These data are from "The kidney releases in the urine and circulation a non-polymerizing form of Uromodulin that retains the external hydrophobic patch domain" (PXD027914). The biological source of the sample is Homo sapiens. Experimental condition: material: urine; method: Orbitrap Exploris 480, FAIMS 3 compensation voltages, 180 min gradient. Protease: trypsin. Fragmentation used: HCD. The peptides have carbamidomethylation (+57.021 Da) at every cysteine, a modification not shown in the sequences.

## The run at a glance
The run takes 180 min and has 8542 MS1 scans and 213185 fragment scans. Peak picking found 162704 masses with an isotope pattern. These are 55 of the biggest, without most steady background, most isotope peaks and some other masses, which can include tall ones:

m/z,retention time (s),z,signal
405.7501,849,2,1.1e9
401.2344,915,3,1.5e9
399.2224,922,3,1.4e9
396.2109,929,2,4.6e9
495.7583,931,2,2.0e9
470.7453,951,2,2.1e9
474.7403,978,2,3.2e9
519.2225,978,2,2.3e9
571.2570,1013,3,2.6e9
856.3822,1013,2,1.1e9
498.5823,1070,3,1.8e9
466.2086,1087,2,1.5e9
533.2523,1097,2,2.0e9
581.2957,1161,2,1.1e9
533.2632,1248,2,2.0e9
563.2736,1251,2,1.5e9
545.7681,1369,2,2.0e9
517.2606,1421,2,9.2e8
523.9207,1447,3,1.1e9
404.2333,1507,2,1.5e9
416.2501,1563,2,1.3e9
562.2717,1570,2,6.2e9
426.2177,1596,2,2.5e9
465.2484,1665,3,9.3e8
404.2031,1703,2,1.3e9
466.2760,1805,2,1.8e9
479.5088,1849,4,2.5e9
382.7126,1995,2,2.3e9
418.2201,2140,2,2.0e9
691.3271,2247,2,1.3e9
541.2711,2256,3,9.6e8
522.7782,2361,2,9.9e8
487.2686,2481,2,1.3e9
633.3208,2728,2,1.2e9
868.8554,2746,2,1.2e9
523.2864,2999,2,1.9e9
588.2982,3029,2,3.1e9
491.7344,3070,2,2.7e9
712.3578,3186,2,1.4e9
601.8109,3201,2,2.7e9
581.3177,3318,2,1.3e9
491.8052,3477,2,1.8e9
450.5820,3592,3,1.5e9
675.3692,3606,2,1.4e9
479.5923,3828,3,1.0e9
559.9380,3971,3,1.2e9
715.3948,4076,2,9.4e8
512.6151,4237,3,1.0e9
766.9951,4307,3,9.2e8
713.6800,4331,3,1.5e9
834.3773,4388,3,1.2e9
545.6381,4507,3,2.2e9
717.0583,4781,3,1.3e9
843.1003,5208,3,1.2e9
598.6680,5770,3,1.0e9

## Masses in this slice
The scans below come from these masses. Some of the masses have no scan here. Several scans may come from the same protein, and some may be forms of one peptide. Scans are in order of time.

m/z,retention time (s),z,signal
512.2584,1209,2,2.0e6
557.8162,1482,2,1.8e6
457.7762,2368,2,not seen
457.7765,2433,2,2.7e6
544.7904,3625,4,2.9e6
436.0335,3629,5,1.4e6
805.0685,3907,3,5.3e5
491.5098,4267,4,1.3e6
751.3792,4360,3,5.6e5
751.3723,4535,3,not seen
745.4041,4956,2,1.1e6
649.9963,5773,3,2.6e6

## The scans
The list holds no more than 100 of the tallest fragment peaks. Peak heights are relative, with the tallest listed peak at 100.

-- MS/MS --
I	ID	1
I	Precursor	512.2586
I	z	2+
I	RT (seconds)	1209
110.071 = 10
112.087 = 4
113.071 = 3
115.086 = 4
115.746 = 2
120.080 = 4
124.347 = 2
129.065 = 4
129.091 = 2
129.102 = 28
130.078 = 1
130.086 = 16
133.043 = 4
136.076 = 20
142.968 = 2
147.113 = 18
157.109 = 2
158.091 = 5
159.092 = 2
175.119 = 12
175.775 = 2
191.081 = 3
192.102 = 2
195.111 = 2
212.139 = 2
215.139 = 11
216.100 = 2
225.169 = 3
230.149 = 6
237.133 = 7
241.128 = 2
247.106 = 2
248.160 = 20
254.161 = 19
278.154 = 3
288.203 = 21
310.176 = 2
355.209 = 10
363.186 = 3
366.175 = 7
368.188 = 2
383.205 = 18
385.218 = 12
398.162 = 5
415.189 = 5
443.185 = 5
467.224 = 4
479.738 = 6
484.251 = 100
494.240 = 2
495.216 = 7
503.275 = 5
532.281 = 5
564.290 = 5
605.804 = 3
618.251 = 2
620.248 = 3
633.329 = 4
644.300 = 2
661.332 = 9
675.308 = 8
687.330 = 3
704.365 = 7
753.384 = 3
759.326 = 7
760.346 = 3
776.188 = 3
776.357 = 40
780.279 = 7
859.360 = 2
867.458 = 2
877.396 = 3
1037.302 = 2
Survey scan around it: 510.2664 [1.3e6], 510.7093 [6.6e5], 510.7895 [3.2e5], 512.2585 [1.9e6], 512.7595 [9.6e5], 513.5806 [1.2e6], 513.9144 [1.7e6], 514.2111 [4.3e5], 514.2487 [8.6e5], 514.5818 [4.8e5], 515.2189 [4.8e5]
Fragment annotation:
147.113,y1 +K
248.160,y2 +T
363.186,y3 +D
385.218,b3 +RLD
532.281,b4 +F
661.332,b5 +E
776.357,b6 +D
877.396,b7 +T
129.102,y1-H2O
130.086,y1-NH3
230.149,y2-H2O
368.188,b3-NH3
644.300,b5-NH3
759.326,b6-NH3
112.087,R-NH3 immonium
120.080,F immonium
Proposed peptide: RLDFEDTK
Confidence: 98%
From: Protocadherin gamma-C3 (PCDHGC3, Q9UN70)

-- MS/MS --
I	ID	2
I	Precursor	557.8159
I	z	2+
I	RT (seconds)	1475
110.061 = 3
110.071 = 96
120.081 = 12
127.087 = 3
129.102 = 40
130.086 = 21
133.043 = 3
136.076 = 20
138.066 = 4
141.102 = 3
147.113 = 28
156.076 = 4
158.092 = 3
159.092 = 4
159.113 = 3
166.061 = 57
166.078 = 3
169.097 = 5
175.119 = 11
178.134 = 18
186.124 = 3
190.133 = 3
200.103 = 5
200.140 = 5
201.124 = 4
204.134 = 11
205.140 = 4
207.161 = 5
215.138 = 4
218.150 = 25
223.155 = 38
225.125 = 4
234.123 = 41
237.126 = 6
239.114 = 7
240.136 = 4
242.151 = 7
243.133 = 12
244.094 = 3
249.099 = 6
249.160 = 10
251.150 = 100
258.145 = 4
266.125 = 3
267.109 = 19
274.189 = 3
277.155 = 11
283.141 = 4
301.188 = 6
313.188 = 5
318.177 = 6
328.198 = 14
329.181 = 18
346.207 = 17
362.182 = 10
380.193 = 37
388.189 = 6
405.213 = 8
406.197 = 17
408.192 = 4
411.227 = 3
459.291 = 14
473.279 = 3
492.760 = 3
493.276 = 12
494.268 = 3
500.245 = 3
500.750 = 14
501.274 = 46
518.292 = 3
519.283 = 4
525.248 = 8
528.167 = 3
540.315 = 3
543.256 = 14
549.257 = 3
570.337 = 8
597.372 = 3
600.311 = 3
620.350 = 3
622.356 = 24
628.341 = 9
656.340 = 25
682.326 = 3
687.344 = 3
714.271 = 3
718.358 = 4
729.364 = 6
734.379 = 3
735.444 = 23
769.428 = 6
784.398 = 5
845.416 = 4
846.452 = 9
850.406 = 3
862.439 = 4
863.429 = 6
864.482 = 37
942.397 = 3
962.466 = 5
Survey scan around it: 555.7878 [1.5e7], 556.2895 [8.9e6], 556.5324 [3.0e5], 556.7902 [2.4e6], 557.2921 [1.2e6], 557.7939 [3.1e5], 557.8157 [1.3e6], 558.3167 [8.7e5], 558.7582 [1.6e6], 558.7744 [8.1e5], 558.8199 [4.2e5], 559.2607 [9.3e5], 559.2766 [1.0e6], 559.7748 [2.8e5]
Fragment annotation:
147.113,y1 +K
218.150,y2 +A
346.207,y3 +Q
459.291,y4 +I
622.356,y5 +Y
735.444,y6 +I
864.482,y7 +E
501.274,y8++ +H
251.150,b2 +LH
380.193,b3 +E
493.276,b4 +I
656.340,b5 +Y
769.428,b6 +I
129.102,y1-H2O
130.086,y1-NH3
200.140,y2-H2O
201.124,y2-NH3
328.198,y3-H2O
329.181,y3-NH3
492.760,y8-NH3++
362.182,b3-H2O
223.155,a2
628.341,a5
200.103,int. QA
215.138,int. EI-CO
225.125,int. EI-H2O
239.114,int. HE-CO
242.151,int. IQ
243.133,int. EI
249.099,int. HE-H2O
249.160,int. IY-CO
267.109,int. HE
277.155,int. IY
313.188,int. IQA
388.189,int. EIY-H2O
405.213,int. YIQ
406.197,int. EIY
519.283,int. EIYI
543.256,int. HEIY
110.071,H immonium
136.076,Y immonium
Proposed peptide: LHEIYIQAK
Confidence: 99%
From: Protocadherin gamma-C3 (PCDHGC3, Q9UN70)

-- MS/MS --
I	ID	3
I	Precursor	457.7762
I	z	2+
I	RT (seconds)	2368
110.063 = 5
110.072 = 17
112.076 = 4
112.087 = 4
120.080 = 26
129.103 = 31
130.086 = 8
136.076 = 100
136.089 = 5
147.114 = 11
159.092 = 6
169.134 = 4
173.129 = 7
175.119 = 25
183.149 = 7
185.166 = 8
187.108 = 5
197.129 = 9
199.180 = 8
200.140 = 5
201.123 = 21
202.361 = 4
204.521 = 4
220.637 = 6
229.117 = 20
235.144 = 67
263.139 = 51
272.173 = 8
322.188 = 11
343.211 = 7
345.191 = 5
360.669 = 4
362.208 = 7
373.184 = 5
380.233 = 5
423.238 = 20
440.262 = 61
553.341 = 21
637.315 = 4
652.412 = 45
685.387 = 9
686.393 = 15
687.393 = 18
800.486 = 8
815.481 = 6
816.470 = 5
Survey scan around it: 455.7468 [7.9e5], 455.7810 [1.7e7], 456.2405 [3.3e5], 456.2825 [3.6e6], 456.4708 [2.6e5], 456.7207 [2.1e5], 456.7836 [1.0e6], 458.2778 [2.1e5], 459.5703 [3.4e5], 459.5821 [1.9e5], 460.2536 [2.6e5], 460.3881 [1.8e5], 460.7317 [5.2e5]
Fragment annotation:
175.119,y1 +R
343.211,y3 +PA
440.262,y4 +P
220.637,y4++
553.341,y5 +L
652.412,y6 +V
815.481,y7 +Y
263.139,b2 +VY
362.208,b3 +V
423.238,y4-NH3
235.144,a2
112.087,R-NH3 immonium
136.076,Y immonium
Proposed peptide: VYVLPPAR
Confidence: 99%

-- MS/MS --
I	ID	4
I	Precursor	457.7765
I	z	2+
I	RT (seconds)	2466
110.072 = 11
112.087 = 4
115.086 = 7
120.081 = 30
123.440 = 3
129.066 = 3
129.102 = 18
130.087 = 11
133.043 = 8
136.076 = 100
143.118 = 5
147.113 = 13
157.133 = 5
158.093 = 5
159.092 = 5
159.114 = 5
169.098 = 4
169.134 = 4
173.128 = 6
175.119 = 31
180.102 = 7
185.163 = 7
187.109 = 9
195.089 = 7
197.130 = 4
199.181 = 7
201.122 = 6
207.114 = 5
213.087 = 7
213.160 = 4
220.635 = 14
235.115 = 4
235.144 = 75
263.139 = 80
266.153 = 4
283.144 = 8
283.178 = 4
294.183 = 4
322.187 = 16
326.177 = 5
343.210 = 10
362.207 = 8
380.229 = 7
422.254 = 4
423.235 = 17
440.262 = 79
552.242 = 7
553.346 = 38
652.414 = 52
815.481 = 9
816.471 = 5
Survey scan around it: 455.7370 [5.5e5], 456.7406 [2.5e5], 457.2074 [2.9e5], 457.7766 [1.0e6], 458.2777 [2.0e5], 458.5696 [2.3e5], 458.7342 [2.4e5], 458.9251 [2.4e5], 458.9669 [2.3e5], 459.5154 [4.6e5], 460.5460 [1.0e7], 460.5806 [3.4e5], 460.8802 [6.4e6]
The same precursor as scan 3, but 2 min later. Shared peaks include scan 3's b3, y1, y3, y4, y4++, y5, y6 and y7.
Fragment annotation:
175.119,y1 +R
343.210,y3 +PA
440.262,y4 +P
220.635,y4++
553.346,y5 +L
652.414,y6 +V
815.481,y7 +Y
263.139,b2 +VY
362.207,b3 +V
158.093,y1-NH3
422.254,y4-H2O
423.235,y4-NH3
235.144,a2
169.098,int. PA
185.163,int. VL-CO
213.160,int. VL
266.153,int. PPA
112.087,R-NH3 immonium
136.076,Y immonium
Proposed peptide: VYVLPPAR
Confidence: 99%

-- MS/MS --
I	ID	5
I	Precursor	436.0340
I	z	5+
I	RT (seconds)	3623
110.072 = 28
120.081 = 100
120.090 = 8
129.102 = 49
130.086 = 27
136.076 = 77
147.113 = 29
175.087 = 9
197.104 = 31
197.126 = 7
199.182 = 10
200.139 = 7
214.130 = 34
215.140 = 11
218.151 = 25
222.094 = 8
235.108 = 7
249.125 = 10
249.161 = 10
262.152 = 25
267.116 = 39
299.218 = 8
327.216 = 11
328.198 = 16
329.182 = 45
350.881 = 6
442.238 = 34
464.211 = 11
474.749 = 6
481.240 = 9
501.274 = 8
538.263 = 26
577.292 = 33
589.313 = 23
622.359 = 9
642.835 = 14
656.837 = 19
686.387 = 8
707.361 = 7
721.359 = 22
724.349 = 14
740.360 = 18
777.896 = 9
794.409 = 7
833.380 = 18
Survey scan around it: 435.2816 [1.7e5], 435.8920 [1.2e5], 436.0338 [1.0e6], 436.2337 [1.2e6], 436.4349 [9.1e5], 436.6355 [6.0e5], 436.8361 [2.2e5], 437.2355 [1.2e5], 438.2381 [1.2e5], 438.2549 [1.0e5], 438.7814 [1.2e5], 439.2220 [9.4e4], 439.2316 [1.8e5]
Relative to scan 2, the neutral mass is about 1061.52 Da heavier. Shared peaks include that scan's y1, y2, y5 and y8++.
Fragment annotation:
147.113,y1 +K
218.151,y2 +A
622.359,y5 +YIQ
501.274,y8++ +HEI
214.130,b2 +GR
327.216,b3 +L
442.238,b4 +D
589.313,b5 +F
833.380,b7 +ED
656.837,b11++
721.359,b12++ +E
481.240,b12+++
777.896,b13++ +I
129.102,y1-H2O
130.086,y1-NH3
200.139,y2-H2O
328.198,y3-H2O
329.182,y3-NH3
197.104,b2-NH3
299.218,a3
110.072,H immonium
120.081,F immonium
136.076,Y immonium
Proposed peptide: GRLDFEDTKLHEIYIQAK
Confidence: 99%
From: Protocadherin gamma-C3 (PCDHGC3, Q9UN70)

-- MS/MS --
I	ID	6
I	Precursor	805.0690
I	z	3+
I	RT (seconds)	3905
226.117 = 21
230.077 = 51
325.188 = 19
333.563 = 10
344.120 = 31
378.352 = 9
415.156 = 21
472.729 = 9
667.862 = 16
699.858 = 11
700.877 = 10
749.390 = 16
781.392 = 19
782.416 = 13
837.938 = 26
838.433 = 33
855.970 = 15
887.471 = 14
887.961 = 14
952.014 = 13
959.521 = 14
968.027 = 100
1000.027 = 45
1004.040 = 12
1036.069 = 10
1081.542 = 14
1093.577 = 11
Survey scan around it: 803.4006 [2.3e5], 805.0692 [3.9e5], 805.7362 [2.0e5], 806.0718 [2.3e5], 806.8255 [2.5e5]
Fragment annotation:
699.858,y13++
781.392,y14++ +Y
837.938,y15++ +L
887.471,y16++ +V
1000.027,y18++ +PQ
230.077,b2 +ND
344.120,b3 +N
415.156,b4 +A
667.862,y13-CH4SO++
749.390,y14-CH4SO++
968.027,y18-CH4SO++
325.188,int. PQV
838.433,y15++ iso1
Proposed peptide: NDNAPQVLYPRPGGSSVEM[+15.9949]LPR
Confidence: 90%
From: Protocadherin gamma-C3 (PCDHGC3, Q9UN70)

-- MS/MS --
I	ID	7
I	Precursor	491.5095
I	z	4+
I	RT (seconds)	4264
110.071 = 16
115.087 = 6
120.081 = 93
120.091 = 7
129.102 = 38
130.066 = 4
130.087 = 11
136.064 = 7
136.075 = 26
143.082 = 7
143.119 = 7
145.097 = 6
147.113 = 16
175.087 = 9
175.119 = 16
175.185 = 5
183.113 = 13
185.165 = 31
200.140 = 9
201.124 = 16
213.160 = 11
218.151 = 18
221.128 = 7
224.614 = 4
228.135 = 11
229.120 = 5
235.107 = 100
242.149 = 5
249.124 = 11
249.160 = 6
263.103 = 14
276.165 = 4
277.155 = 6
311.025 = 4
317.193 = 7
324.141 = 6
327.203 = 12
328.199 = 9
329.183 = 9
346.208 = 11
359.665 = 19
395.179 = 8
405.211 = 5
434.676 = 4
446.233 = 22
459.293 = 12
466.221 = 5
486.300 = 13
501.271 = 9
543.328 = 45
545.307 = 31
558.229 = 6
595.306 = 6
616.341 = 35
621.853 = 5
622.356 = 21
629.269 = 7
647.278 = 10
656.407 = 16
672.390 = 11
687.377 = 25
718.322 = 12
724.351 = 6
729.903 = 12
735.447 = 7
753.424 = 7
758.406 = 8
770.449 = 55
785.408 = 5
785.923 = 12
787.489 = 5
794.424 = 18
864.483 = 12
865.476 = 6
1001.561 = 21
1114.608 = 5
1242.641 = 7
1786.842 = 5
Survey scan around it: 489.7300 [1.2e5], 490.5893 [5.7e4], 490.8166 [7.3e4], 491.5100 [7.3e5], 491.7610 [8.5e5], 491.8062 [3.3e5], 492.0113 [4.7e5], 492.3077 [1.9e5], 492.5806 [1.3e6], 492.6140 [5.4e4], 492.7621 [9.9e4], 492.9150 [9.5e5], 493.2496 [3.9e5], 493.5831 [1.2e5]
Against scan 5, the neutral mass is about 213.12 Da lighter. Recurring here: that scan's y1, y2, y5 and y8++. Shifted by that mass: scan 5's b4 to 229.120 (b2 here).
Fragment annotation:
147.113,y1 +K
218.151,y2 +A
346.208,y3 +Q
459.293,y4 +I
622.356,y5 +Y
735.447,y6 +I
864.483,y7 +E
501.271,y8++ +H
672.390,y11++ +TKL
729.903,y12++ +D
794.424,y13++ +E
229.120,b2 +LD
129.102,y1-H2O
130.087,y1-NH3
200.140,y2-H2O
328.199,y3-H2O
329.183,y3-NH3
785.408,y13-H2O++
785.923,y13-NH3++
201.124,a2
405.211,int. YIQ
110.071,H immonium
120.081,F immonium
136.075,Y immonium
Proposed peptide: LDFEDTKLHEIYIQAK
Confidence: 99%
From: Protocadherin gamma-C3 (PCDHGC3, Q9UN70)

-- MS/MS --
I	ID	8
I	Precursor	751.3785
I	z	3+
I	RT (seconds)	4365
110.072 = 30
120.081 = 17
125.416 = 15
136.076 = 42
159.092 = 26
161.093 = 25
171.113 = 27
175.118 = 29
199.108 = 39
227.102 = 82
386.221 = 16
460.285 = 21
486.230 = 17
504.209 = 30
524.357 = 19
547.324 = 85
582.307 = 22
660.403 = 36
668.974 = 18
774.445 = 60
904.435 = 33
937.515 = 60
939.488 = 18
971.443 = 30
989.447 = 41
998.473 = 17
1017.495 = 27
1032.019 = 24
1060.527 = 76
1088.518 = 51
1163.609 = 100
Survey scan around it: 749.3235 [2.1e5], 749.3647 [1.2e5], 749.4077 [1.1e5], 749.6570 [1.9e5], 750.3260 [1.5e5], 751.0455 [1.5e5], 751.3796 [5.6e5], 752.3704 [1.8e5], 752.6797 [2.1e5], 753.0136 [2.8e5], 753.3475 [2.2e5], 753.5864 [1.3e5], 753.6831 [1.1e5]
Fragment annotation:
175.118,y1 +R
460.285,y4 +ITA
547.324,y5 +S
660.403,y6 +L
774.445,y7 +N
937.515,y8 +Y
1163.609,y10 +PE
582.307,y10++
1032.019,y18++
989.447,b9
1088.518,b10 +V
971.443,b9-H2O
486.230,b9-H2O++
161.093,a2
1060.527,a10
199.108,int. PE-CO
227.102,int. PE
504.209,int. PEYN
136.076,Y immonium
Proposed peptide: TSADLDRETVPEYNLSITAR via the M+1 peak
Confidence: 90%
From: Protocadherin gamma-C3 (PCDHGC3, Q9UN70)

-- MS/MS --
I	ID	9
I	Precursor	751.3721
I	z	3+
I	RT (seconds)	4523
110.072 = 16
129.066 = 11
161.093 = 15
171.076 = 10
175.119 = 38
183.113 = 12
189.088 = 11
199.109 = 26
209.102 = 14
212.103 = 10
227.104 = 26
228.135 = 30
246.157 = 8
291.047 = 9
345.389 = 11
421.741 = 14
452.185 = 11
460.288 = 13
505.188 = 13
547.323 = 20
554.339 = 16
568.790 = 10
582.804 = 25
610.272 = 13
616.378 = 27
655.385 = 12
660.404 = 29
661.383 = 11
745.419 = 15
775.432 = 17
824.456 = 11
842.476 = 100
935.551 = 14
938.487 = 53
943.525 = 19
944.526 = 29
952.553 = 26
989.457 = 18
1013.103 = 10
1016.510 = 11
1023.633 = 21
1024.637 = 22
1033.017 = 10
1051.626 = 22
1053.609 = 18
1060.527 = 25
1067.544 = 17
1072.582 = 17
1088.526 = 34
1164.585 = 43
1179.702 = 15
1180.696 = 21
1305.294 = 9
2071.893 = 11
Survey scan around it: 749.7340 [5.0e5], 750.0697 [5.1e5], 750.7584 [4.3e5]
Fragment annotation:
175.119,y1 +R
246.157,y2 +A
460.288,y4 +IT
547.323,y5 +S
660.404,y6 +L
775.432,y7 +N[+0.9840]
938.487,y8 +Y
1067.544,y9 +E
1164.585,y10 +P
582.804,y10++
189.088,b2 +TS
989.457,b9
1088.526,b10 +V
171.076,b2-H2O
161.093,a2
1060.527,a10
Proposed peptide: TSADLDRETVPEYN[+0.9840]LSITAR
Confidence: 98%
From: Protocadherin gamma-C3 (PCDHGC3, Q9UN70)

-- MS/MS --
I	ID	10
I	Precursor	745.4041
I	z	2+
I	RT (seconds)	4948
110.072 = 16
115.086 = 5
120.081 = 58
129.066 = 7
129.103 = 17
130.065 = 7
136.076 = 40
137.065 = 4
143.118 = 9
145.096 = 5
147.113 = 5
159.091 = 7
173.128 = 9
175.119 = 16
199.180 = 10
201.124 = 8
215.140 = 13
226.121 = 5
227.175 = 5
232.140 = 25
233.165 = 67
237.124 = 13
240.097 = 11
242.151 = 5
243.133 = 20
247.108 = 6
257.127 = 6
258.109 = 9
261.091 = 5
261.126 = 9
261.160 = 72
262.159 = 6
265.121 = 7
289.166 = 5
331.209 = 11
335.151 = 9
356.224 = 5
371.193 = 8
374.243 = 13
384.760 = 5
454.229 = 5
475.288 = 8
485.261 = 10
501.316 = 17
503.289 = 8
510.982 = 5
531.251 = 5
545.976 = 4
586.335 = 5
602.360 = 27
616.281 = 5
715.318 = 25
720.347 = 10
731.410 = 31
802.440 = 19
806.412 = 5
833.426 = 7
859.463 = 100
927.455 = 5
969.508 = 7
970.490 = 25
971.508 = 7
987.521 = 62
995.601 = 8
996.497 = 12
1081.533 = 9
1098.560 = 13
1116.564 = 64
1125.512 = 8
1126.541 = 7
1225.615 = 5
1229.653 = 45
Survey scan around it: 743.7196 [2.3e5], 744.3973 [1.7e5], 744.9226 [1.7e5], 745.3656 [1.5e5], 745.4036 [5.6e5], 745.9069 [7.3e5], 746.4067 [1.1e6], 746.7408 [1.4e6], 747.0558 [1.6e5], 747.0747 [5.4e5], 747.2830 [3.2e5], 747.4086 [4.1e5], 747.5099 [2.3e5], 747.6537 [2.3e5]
Fragment annotation:
175.119,y1 +R
232.140,y2 +G
331.209,y3 +V
501.316,y5 +GL
602.360,y6 +T
731.410,y7 +E
802.440,y8 +A
859.463,y9 +G
987.521,y10 +Q
1116.564,y11 +E
1229.653,y12 +L
261.160,b2 +FL
374.243,b3 +L
503.289,b4 +E
969.508,y10-H2O
970.490,y10-NH3
485.261,y10-H2O++
1098.560,y11-H2O
233.165,a2
475.288,a4
129.066,int. GA
199.180,int. LL-CO
215.140,int. LE-CO
227.175,int. LL
240.097,int. EQ-H2O
243.133,int. LE
257.127,int. QGA
258.109,int. EQ
371.193,int. LEQ
120.081,F immonium
Proposed peptide: FLLEQGAETGLVGR
Confidence: 99%
From: Protocadherin gamma-C3 (PCDHGC3, Q9UN70)

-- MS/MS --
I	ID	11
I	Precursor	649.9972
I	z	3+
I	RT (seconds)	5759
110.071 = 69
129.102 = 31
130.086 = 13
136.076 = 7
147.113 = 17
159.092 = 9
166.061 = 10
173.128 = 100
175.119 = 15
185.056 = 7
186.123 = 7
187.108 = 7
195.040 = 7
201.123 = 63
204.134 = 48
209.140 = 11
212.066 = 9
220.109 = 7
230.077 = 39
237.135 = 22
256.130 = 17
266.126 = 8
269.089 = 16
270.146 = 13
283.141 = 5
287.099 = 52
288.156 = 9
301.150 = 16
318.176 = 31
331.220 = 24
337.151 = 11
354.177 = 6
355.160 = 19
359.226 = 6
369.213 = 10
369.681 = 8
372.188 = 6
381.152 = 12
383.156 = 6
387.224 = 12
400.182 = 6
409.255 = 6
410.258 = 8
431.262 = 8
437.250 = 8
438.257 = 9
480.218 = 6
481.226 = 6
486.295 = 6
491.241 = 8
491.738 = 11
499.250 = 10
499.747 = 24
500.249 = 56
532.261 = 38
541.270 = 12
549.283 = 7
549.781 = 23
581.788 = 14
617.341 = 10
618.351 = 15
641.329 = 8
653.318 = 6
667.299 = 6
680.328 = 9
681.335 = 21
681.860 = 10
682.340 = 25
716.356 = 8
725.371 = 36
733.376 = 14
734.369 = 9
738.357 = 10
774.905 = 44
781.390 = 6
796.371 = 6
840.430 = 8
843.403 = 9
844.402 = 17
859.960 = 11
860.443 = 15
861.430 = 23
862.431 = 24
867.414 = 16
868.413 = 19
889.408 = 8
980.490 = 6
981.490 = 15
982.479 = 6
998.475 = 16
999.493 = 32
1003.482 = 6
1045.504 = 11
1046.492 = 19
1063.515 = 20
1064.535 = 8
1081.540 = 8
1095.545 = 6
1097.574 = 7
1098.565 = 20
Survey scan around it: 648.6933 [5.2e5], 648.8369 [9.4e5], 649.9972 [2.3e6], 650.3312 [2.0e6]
Fragment annotation:
175.119,y1 +R
331.220,y2 +R
738.357,y5 +YED
369.681,y5++
1063.515,y8 +PLD
532.261,y8++
581.788,y9++ +V
681.860,y11++ +SL
725.371,y12++ +S
774.905,y13++ +V
859.960,y15++ +GI
230.077,b2 +DN
287.099,b3 +G
400.182,b4 +I
499.250,b5 +V
1045.504,y8-H2O
1046.492,y8-NH3
716.356,y12-H2O++
212.066,b2-H2O
269.089,b3-H2O
383.156,b4-NH3
372.188,a4
270.146,int. SSL-H2O
288.156,int. SSL
387.224,int. IVSS
136.076,Y immonium
Proposed peptide: DNGIVSSLVPLDYEDRR
Confidence: 99%
From: Protocadherin gamma-C3 (PCDHGC3, Q9UN70)

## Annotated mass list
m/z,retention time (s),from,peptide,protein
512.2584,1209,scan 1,RLDFEDTK,PCDHGC3
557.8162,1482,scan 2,LHEIYIQAK,PCDHGC3
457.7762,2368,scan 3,VYVLPPAR,-
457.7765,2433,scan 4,VYVLPPAR,-
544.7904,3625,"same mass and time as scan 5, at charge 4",GRLDFEDTKLHEIYIQAK,PCDHGC3
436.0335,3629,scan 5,GRLDFEDTKLHEIYIQAK,PCDHGC3
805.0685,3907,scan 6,NDNAPQVLYPRPGGSSVEM[+15.9949]LPR,PCDHGC3
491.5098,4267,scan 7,LDFEDTKLHEIYIQAK,PCDHGC3
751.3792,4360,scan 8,TSADLDRETVPEYNLSITAR via the M+1 peak,PCDHGC3
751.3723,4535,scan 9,TSADLDRETVPEYN[+0.9840]LSITAR,PCDHGC3
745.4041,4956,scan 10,FLLEQGAETGLVGR,PCDHGC3
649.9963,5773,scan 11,DNGIVSSLVPLDYEDRR,PCDHGC3

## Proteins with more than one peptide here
- Scans 1, 2, 5, 6, 7, 8, 9, 10 and 11: 8 peptides of Protocadherin gamma-C3 (PCDHGC3, Q9UN70). These scans cover residues 308-325, 411-430, 495-508, 515-531 and 561-582 of its 934 residues.